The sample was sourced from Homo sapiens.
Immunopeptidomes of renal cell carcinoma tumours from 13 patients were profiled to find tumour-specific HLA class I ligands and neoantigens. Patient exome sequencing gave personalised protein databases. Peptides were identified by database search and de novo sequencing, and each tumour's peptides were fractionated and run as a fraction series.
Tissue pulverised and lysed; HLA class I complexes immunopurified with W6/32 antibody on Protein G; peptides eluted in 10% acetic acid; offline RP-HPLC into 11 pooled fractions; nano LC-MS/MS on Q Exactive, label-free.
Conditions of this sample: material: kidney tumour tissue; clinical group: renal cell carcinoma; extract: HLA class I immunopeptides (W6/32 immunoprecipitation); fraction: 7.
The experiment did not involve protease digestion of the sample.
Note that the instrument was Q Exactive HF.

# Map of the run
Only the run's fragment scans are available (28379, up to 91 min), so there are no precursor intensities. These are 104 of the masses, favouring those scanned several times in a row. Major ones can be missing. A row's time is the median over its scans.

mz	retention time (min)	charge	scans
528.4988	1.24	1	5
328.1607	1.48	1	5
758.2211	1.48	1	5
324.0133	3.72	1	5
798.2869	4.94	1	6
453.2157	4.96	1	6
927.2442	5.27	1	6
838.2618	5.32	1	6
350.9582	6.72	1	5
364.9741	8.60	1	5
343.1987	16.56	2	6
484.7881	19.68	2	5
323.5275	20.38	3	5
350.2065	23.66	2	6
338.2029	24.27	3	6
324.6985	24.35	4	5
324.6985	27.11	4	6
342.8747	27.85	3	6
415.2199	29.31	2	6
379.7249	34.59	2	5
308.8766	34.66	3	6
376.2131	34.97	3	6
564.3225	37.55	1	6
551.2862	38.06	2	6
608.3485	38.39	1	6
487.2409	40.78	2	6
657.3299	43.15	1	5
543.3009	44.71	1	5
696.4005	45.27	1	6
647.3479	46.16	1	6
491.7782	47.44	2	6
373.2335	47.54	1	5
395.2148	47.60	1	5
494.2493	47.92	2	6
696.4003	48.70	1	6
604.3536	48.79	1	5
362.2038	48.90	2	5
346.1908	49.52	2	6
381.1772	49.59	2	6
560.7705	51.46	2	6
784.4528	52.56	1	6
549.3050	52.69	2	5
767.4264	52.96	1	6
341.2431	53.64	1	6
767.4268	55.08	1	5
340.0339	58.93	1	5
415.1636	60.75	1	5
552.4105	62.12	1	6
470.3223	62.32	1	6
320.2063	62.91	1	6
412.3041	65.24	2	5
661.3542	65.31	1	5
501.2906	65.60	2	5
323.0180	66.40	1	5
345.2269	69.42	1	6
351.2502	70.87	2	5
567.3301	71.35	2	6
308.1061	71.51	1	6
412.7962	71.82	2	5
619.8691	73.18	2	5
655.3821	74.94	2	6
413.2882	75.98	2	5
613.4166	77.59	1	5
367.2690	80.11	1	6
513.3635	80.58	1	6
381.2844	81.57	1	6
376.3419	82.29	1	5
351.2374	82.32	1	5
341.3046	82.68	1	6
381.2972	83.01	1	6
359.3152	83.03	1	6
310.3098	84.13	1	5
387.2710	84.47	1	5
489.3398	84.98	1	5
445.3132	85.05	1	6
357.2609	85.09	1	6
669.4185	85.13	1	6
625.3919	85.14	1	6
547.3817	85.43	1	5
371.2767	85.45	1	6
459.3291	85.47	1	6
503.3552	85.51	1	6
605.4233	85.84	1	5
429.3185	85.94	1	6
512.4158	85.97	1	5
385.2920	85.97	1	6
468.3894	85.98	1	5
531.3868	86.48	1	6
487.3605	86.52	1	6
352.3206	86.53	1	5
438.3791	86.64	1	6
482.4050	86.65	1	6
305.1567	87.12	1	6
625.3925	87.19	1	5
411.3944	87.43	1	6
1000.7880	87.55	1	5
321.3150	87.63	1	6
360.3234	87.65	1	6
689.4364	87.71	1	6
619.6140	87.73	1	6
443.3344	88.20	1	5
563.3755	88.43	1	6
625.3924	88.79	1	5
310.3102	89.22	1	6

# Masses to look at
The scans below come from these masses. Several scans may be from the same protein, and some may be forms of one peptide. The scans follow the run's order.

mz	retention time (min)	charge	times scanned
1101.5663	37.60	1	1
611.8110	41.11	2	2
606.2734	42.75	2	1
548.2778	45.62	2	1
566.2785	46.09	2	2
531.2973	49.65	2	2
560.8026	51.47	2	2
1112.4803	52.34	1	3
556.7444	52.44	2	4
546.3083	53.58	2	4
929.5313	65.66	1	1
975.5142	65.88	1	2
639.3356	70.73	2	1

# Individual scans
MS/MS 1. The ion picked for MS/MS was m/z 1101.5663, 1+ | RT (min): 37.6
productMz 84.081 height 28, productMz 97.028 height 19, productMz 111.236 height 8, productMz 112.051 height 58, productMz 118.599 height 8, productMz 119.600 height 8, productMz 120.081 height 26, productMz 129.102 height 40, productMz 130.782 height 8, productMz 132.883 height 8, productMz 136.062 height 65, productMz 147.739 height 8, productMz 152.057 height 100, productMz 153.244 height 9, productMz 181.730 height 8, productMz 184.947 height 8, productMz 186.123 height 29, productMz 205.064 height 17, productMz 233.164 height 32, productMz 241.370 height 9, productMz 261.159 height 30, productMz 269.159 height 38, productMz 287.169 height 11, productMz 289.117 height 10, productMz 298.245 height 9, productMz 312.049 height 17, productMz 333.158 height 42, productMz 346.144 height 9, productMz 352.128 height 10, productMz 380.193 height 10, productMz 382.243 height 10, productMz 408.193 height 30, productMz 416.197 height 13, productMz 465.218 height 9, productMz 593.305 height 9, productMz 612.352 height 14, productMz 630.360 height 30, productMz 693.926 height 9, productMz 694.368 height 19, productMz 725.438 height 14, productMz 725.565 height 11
Fragment matches:
261.159: b2+ +FI
408.193: b3+ +M[Oxidation]
465.218: b4+ +G
593.305: b5+ +K
694.368: b6+ +T
630.360: b6-CH4SO+
233.164: a2+
380.193: a3+
84.081: immonium K-NH3
120.081: immonium F
Top candidate: FIM[Oxidation]GKTIEF (98%)
From: Beta-sarcoglycan (SGCB, Q16585)

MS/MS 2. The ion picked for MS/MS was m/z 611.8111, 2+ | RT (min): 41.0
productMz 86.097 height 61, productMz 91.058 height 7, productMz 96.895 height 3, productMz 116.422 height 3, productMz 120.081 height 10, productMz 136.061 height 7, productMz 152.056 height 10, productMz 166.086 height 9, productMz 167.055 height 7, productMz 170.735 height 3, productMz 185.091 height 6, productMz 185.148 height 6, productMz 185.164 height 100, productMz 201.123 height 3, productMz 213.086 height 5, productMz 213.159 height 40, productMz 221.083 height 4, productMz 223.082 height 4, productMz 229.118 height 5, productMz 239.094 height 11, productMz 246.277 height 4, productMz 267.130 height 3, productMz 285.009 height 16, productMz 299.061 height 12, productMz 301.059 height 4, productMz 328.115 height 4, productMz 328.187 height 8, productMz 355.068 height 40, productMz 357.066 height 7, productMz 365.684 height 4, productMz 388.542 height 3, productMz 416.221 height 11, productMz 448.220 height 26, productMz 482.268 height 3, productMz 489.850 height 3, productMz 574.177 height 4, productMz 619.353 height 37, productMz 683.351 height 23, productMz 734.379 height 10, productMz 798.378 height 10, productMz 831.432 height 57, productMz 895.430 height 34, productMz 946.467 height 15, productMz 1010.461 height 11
Fragment matches:
166.086: y1+ +F
267.130: y2+ +T
683.351: y5+ +LRM[Oxidation]
798.378: y6+ +D
895.430: y7+ +P
448.220: y7++
1010.461: y8+ +D
213.159: b2+ +VL
328.187: b3+ +D
619.353: y5-CH4SO+
734.379: y6-CH4SO+
831.432: y7-CH4SO+
416.221: y7-CH4SO++
185.164: a2+
185.091: internal DP-CO
201.123: internal LD-CO
213.086: internal DP
229.118: internal LD
328.115: internal DPD
482.268: internal PDLR
86.097: immonium L/I
120.081: immonium F
Top candidate: VLDPDLRM[Oxidation]TF (99%)
From: Protein SDA1 homolog (SDAD1, Q9NVU7)

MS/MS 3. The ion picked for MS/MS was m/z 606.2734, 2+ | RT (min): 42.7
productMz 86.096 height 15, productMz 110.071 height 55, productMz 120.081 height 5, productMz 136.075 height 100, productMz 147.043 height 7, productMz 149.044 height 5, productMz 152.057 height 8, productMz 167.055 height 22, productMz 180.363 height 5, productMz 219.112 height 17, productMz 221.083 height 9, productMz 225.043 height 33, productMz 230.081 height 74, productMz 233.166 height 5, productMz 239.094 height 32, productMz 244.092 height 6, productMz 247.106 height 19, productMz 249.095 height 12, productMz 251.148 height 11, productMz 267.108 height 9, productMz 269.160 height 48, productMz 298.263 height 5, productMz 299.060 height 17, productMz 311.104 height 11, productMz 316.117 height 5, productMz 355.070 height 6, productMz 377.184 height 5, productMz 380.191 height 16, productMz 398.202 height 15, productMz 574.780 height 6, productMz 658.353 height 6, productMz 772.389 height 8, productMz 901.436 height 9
Fragment matches:
269.160: y2+ +HL
398.202: y3+ +E
658.353: y5+ +FI
772.389: y6+ +N
901.436: y7+ +E
311.104: b2+ +YM[Oxidation]
251.148: y2-H2O+
380.191: y3-H2O+
247.106: b2-CH4SO+
244.092: internal EN
249.095: internal EH-H2O
267.108: internal EH
86.096: immonium L/I
110.071: immonium H
120.081: immonium F
136.075: immonium Y
Top candidate: YM[Oxidation]ENFIEHL (95%)
From: E3 ubiquitin-protein ligase RNF213 (RNF213, Q63HN8)

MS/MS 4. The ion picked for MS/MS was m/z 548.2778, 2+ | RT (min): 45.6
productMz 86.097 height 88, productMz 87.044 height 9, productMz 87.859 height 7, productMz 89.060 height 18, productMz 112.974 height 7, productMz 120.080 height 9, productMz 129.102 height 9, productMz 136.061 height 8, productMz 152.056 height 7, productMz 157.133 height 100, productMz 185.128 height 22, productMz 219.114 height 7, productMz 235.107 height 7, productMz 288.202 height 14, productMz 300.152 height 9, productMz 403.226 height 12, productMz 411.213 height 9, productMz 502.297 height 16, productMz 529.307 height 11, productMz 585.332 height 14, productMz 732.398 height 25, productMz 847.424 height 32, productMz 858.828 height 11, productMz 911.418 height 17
Fragment matches:
288.202: y2+ +RL
403.226: y3+ +D
502.297: y4+ +V
911.418: y7+ +DFM[Oxidation]
185.128: b2+ +AI
300.152: b3+ +D
585.332: y5-CH4SO+
732.398: y6-CH4SO+
847.424: y7-CH4SO+
157.133: a2+
86.097: immonium L/I
120.080: immonium F
Top candidate: AIDFM[Oxidation]VDRL (90%)
From: Maspardin (SPG21, Q9NZD8)

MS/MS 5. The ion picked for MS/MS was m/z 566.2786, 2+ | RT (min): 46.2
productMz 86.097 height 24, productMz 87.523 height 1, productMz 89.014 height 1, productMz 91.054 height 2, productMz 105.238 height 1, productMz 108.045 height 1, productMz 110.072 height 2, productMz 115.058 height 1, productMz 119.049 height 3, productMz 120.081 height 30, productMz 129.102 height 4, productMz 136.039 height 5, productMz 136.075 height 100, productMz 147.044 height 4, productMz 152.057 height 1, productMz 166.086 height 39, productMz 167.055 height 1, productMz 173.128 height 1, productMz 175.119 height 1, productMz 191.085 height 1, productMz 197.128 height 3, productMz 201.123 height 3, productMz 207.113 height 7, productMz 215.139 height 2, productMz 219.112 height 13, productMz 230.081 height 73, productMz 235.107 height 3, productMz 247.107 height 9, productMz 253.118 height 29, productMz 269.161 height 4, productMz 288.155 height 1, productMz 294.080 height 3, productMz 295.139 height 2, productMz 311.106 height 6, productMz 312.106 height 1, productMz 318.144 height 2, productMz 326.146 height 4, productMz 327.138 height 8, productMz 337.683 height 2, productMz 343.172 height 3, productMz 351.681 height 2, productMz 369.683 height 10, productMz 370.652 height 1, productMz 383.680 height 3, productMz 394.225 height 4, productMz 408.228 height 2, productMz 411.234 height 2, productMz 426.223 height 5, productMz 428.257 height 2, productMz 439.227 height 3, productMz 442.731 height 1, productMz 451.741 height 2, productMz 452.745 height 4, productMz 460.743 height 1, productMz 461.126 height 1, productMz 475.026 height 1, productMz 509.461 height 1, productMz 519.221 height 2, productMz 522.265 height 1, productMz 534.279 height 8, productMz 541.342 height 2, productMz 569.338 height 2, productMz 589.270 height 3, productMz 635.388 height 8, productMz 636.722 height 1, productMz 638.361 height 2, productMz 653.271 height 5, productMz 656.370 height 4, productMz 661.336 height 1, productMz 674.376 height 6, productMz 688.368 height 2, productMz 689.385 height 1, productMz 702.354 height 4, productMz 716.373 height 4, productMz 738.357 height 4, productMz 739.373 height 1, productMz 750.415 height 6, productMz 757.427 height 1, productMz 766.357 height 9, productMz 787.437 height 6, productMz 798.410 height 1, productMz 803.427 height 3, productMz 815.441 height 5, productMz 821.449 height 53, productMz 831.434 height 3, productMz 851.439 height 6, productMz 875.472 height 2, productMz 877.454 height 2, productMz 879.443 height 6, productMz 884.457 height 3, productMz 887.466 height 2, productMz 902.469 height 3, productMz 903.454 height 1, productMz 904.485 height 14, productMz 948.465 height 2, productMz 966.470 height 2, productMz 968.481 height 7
Fragment matches:
166.086: y1+ +F
253.118: y2+ +S
635.388: y5+ +RLL
750.415: y6+ +D
821.449: y7+ +A
411.234: y7++
968.481: y8+ +M[Oxidation]
311.106: b2+ +YM[Oxidation]
653.271: b5+ +ADR
327.138: b5++
766.357: b6+ +L
383.680: b6++
879.443: b7+ +L
966.470: b8+ +S
235.107: y2-H2O+
904.485: y8-CH4SO+
247.107: b2-CH4SO+
318.144: b3-CH4SO+
589.270: b5-CH4SO+
702.354: b6-CH4SO+
815.441: b7-CH4SO+
902.469: b8-CH4SO+
948.465: b8-H2O+
738.357: a6+
851.439: a7+
534.279: prec-CH4SO++
173.128: internal LS-CO
201.123: internal LS
343.172: internal ADR
86.097: immonium L/I
120.081: immonium F
136.075: immonium Y
Top candidate: YM[Oxidation]ADRLLSF (99%)
From: Cullin-9 (CUL9, Q8IWT3)

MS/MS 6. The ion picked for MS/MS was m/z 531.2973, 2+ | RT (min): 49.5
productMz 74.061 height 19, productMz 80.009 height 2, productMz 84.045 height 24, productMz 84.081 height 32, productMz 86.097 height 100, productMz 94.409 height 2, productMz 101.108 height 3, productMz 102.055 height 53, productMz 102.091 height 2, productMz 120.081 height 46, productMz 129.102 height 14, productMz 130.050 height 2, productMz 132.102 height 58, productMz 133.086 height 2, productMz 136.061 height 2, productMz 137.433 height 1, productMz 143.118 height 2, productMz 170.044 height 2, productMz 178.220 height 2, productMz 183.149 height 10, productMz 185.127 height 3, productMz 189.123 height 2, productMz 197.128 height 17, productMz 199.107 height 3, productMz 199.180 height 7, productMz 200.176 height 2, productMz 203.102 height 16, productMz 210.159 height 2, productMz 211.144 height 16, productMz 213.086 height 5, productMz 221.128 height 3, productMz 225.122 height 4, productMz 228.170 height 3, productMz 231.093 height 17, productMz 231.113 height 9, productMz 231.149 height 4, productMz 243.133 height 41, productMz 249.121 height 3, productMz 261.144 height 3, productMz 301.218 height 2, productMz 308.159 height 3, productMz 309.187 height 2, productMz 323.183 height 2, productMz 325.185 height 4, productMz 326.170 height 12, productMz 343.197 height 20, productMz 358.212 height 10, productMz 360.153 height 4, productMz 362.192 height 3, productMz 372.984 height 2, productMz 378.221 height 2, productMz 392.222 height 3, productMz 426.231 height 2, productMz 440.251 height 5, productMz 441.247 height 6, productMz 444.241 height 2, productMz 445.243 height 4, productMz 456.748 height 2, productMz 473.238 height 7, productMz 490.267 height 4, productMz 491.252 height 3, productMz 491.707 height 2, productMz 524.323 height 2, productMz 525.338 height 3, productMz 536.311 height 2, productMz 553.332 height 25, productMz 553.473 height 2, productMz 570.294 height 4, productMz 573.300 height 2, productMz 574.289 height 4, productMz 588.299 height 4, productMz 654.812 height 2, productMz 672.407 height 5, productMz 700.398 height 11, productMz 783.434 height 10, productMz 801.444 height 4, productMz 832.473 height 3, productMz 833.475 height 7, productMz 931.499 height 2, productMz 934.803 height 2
Fragment matches:
132.102: y1+ +L
261.144: y2+ +E
362.192: y3+ +T
228.170: b2+ +KV
343.197: b3+ +D
440.251: b4+ +P
553.332: b5+ +L
700.398: b6+ +F
801.444: b7+ +T
243.133: y2-H2O+
491.252: y4-H2O+
210.159: b2-H2O+
211.144: b2-NH3+
325.185: b3-H2O+
326.170: b3-NH3+
536.311: b5-NH3+
783.434: b7-H2O+
392.222: b7-H2O++
456.748: b8-H2O++
101.108: a1+
200.176: a2+
525.338: a5+
672.407: a6+
213.086: internal DP
221.128: internal FT-CO
231.113: internal FT-H2O
249.121: internal FT
358.212: internal PLF
473.238: internal DPLF
588.299: internal PLFTE
74.061: immonium T
84.045: immonium E-H2O
84.081: immonium K-NH3
86.097: immonium L/I
102.055: immonium E
120.081: immonium F
Top candidate: KVDPLFTEL (98%)
From: Stalled ribosome sensor GCN1 (GCN1, Q92616)

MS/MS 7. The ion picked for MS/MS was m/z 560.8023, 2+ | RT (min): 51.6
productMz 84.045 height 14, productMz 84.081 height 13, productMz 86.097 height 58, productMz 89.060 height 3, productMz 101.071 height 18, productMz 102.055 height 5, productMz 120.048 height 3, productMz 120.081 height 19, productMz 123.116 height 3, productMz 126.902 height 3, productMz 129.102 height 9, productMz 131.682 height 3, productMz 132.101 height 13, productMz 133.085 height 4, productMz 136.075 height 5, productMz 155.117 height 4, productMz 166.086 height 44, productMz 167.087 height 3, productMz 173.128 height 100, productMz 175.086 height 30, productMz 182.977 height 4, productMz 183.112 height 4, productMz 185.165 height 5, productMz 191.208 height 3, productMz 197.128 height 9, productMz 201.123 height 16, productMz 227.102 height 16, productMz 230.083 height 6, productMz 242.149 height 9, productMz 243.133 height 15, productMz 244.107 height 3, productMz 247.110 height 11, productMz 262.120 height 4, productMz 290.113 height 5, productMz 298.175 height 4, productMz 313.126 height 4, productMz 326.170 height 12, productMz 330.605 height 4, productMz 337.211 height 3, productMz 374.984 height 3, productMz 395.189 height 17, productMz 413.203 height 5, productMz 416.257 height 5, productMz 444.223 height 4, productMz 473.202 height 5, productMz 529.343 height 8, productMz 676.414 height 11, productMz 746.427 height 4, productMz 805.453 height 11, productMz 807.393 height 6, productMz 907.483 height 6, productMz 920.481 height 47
Fragment matches:
132.101: y1+ +L
416.257: y3+ +QR
529.343: y4+ +L
676.414: y5+ +F
805.453: y6+ +E
920.481: y7+ +D
201.123: b2+ +TV
183.112: b2-H2O+
173.128: a2+
242.149: internal LQ
84.045: immonium E-H2O
86.097: immonium L/I
101.071: immonium Q
102.055: immonium E
120.081: immonium F
Top candidate: TVDEFLQRL (95%)
From: Pleckstrin homology domain-containing family H member 1 (PLEKHH1, Q9ULM0)

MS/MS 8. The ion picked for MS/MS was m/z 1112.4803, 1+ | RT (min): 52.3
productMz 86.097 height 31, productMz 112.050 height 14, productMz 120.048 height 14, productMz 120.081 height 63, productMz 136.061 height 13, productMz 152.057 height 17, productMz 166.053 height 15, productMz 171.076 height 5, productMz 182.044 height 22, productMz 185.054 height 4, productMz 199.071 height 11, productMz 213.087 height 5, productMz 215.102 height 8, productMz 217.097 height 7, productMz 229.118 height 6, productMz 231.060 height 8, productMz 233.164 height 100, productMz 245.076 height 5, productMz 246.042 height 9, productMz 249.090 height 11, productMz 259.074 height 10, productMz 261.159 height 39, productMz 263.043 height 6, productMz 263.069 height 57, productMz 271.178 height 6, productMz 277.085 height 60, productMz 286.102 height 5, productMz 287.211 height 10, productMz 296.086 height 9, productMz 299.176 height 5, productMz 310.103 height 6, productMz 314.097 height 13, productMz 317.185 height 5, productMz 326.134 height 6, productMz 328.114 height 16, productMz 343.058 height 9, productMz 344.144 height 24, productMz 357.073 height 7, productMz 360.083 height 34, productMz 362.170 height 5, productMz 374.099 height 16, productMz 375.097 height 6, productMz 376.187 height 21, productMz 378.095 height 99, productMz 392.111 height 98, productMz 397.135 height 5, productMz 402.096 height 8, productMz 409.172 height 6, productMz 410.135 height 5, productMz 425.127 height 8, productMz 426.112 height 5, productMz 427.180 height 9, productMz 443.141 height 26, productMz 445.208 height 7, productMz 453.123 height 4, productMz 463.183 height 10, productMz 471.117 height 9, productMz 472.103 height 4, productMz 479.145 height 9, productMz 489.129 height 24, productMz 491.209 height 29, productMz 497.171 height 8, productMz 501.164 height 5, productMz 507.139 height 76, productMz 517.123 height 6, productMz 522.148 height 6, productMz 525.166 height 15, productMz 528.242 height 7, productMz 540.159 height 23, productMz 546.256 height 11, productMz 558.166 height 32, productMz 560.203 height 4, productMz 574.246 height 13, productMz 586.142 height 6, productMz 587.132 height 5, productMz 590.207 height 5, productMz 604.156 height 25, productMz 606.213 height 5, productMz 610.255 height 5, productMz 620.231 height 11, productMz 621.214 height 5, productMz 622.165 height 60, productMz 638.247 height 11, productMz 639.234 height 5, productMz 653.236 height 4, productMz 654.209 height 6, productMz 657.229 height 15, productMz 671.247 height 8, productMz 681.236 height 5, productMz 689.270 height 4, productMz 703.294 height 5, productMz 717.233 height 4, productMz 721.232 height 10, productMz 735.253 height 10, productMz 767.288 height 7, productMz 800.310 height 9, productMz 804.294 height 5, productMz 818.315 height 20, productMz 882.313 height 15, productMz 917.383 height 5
Fragment matches:
261.159: b2+ +FI
376.187: b3+ +D
491.209: b4+ +D
638.247: b5+ +M[Oxidation]
767.288: b6+ +E
882.313: b7+ +D
574.246: b5-CH4SO+
620.231: b5-H2O+
703.294: b6-CH4SO+
818.315: b7-CH4SO+
917.383: b8-CH4SO+
233.164: a2+
610.255: a5+
344.144: internal IDD
374.099: internal DM[Oxidation]E-H2O
378.095: internal DDM[Oxidation]
392.111: internal DM[Oxidation]E
507.139: internal DDM[Oxidation]E
86.097: immonium L/I
120.081: immonium F
Top candidate: FIDDM[Oxidation]EDVL (99%)
From: Collagen alpha-2(VI) chain (COL6A2, P12110)

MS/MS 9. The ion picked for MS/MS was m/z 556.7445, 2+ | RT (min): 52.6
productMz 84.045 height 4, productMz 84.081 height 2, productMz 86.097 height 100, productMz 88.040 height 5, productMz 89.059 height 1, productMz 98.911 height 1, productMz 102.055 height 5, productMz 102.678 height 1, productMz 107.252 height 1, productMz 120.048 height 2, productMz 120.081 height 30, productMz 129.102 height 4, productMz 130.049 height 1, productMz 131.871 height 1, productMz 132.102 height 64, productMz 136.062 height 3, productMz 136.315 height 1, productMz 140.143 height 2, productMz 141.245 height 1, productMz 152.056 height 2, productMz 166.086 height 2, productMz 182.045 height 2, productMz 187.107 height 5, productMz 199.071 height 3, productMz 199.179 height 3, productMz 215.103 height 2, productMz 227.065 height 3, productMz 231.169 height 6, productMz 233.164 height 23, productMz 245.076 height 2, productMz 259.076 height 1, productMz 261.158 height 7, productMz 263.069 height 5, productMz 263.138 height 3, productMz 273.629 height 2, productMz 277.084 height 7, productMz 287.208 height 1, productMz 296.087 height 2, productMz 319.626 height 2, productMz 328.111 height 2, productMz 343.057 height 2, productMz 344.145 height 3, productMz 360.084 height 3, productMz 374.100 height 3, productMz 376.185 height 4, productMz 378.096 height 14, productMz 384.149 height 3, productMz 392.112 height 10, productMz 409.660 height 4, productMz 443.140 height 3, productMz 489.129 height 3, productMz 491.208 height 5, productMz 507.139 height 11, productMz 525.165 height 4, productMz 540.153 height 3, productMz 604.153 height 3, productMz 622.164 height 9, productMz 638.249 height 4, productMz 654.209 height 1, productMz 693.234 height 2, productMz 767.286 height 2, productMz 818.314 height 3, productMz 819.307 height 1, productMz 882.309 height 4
The same neutral mass as scan 8, at another charge and at about the same time. The peaks in common include that scan's b2+, b3+, b4+, b5+, b6+ and b7+.
Fragment matches:
132.102: y1+ +L
231.169: y2+ +V
261.158: b2+ +FI
376.185: b3+ +D
491.208: b4+ +D
638.249: b5+ +M[Oxidation]
767.286: b6+ +E
882.309: b7+ +D
818.314: b7-CH4SO+
233.164: a2+
187.107: internal DV-CO
215.103: internal DV
227.065: internal ED-H2O
245.076: internal ED
259.076: internal M[Oxidation]E-H2O
263.069: internal DM[Oxidation]
277.084: internal M[Oxidation]E
344.145: internal IDD
374.100: internal DM[Oxidation]E-H2O
378.096: internal DDM[Oxidation]
392.112: internal DM[Oxidation]E
507.139: internal DDM[Oxidation]E
84.045: immonium E-H2O
86.097: immonium L/I
88.040: immonium D
102.055: immonium E
120.081: immonium F
Top candidate: FIDDM[Oxidation]EDVL (99%)
From: Collagen alpha-2(VI) chain (COL6A2, P12110)

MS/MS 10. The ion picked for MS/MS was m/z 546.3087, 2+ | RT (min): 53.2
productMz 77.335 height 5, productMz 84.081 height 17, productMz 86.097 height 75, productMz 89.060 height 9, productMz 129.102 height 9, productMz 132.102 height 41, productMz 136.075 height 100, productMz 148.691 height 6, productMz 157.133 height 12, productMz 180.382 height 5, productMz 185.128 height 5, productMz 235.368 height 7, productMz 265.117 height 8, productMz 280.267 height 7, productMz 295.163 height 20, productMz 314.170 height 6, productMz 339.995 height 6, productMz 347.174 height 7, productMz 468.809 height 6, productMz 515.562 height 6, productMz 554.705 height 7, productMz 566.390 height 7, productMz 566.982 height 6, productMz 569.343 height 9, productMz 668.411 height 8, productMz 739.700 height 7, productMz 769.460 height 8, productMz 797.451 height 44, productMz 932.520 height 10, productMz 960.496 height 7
Fragment matches:
132.102: y1+ +L
295.163: y2+ +Y
185.128: b2+ +AL
569.343: b5+ +DRI
668.411: b6+ +V
797.451: b7+ +E
960.496: b8+ +Y
157.133: a2+
769.460: a7+
932.520: a8+
86.097: immonium L/I
136.075: immonium Y
Top candidate: ALDRIVEYL (85%)
From: Endoplasmic reticulum junction formation protein lunapark (LNPK, Q9C0E8)

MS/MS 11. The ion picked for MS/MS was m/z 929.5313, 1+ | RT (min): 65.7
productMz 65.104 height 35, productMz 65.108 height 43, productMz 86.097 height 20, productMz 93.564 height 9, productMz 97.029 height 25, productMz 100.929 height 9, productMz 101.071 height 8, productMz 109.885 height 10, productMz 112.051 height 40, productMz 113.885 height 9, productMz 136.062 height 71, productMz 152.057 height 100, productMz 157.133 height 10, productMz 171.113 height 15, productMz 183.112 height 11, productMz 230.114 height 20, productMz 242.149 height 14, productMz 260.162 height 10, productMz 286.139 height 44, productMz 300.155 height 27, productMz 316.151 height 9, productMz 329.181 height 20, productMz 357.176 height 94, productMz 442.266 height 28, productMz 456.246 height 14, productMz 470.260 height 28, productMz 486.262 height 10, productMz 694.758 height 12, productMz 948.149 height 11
Fragment matches:
260.162: y2+ +QL
171.113: b2+ +GL
286.139: b3+ +D
357.176: b4+ +A
470.260: b5+ +I
242.149: y2-H2O+
442.266: y4-H2O+
329.181: a4+
300.155: internal LDA
86.097: immonium L/I
101.071: immonium Q
Top candidate: GLDAIVTQL (99%)
From: E3 ubiquitin-protein ligase RNF115 (RNF115, Q9Y4L5)

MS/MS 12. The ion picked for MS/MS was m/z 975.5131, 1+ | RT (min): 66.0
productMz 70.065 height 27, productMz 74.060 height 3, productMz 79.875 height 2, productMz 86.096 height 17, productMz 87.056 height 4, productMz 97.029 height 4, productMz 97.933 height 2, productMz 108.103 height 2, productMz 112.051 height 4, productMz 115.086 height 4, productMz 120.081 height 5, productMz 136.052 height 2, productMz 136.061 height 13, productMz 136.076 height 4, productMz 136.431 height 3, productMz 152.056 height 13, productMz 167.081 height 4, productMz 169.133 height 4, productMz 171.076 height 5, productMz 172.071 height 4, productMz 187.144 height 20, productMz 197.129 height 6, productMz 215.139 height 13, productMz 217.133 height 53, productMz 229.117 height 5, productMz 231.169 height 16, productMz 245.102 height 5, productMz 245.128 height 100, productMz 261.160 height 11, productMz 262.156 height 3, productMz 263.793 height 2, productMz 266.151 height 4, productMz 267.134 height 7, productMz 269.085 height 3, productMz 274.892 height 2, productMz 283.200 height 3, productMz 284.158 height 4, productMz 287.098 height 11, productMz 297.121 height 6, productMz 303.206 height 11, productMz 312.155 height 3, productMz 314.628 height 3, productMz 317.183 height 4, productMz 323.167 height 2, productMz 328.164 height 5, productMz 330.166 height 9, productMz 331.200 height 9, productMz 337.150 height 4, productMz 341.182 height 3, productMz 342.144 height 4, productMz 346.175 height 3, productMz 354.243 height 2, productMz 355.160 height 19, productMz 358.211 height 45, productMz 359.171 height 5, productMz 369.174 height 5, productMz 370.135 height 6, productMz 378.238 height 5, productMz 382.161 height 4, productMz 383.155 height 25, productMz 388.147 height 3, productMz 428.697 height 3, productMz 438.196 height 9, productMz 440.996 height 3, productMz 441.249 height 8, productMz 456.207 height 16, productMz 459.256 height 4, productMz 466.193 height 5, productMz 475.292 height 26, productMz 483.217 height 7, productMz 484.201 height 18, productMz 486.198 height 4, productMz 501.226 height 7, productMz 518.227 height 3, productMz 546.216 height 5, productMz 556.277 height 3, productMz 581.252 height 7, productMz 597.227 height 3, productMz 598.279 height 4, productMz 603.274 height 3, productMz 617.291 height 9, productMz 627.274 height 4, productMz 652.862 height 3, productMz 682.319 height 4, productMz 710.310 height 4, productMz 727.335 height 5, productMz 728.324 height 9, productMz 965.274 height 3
Fragment matches:
231.169: y2+ +LV
378.238: y3+ +F
475.292: y4+ +P
215.139: b2+ +TL
330.166: b3+ +D
501.226: b5+ +GN
598.279: b6+ +P
369.174: b4-H2O+
483.217: b5-H2O+
484.201: b5-NH3+
581.252: b6-NH3+
727.335: b7-H2O+
728.324: b7-NH3+
74.060: a1+
187.144: a2+
287.098: internal DGN
358.211: internal PFL
359.171: internal NPF
70.065: immonium P
86.096: immonium L/I
87.056: immonium N
120.081: immonium F
Top candidate: TLDGNPFLV (95%)
From: Monocyte differentiation antigen CD14 (CD14, P08571)

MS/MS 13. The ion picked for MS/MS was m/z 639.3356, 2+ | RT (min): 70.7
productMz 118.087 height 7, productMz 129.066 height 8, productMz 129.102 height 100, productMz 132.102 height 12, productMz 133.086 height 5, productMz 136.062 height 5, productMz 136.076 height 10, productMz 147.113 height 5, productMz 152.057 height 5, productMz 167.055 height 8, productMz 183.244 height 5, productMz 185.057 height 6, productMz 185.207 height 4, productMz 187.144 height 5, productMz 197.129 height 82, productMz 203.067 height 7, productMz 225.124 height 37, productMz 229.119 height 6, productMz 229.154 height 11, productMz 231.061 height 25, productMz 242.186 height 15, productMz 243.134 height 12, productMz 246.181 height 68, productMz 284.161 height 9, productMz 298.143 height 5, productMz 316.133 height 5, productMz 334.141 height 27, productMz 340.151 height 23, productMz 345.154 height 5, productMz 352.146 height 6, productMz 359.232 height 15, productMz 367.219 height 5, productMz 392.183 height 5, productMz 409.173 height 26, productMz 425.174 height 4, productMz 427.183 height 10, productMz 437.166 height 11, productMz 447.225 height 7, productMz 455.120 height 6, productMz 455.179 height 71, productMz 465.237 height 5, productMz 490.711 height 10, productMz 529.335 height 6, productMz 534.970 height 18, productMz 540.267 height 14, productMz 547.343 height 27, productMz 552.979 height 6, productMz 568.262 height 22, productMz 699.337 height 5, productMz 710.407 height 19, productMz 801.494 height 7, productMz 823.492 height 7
Fragment matches:
118.087: y1+ +V
246.181: y2+ +K
547.343: y5+ +STI
710.407: y6+ +Y
823.492: y7+ +L
225.124: b2+ +[Gln->pyro-Glu]-QI
340.151: b3+ +D
455.179: b4+ +D
568.262: b5+ +L
229.154: y2-NH3+
529.335: y5-H2O+
437.166: b4-H2O+
197.129: a2+
427.183: a4+
540.267: a5+
203.067: internal DD-CO
229.119: internal ID
231.061: internal DD
242.186: internal IK
392.183: internal DLY
465.237: internal LYST
136.076: immonium Y
Top candidate: [Gln->pyro-Glu]-QIDDLYSTIKV (99%)
From: Long-chain-fatty-acid--CoA ligase 1 (ACSL1, P33121)

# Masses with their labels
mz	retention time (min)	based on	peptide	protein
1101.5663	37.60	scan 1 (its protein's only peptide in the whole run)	FIM[Oxidation]GKTIEF	SGCB (rests on one peptide)
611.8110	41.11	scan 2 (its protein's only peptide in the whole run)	VLDPDLRM[Oxidation]TF	SDAD1 (rests on one peptide)
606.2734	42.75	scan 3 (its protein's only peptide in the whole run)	YM[Oxidation]ENFIEHL	RNF213 (rests on one peptide)
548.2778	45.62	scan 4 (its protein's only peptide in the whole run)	AIDFM[Oxidation]VDRL	SPG21 (rests on one peptide)
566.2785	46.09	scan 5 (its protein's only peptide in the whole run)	YM[Oxidation]ADRLLSF	CUL9 (rests on one peptide)
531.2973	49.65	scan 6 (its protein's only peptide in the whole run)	KVDPLFTEL	GCN1 (rests on one peptide)
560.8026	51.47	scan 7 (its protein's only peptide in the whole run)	TVDEFLQRL	PLEKHH1 (rests on one peptide)
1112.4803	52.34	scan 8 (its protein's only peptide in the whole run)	FIDDM[Oxidation]EDVL	COL6A2 (rests on one peptide)
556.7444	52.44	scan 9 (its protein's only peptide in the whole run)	FIDDM[Oxidation]EDVL	COL6A2 (rests on one peptide)
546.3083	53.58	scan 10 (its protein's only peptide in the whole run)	ALDRIVEYL	LNPK (rests on one peptide)
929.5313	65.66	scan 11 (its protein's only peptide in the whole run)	GLDAIVTQL	RNF115 (rests on one peptide)
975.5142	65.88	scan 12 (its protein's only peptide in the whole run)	TLDGNPFLV	CD14 (rests on one peptide)
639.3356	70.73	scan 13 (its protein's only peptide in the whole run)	[Gln->pyro-Glu]-QIDDLYSTIKV	ACSL1 (rests on one peptide)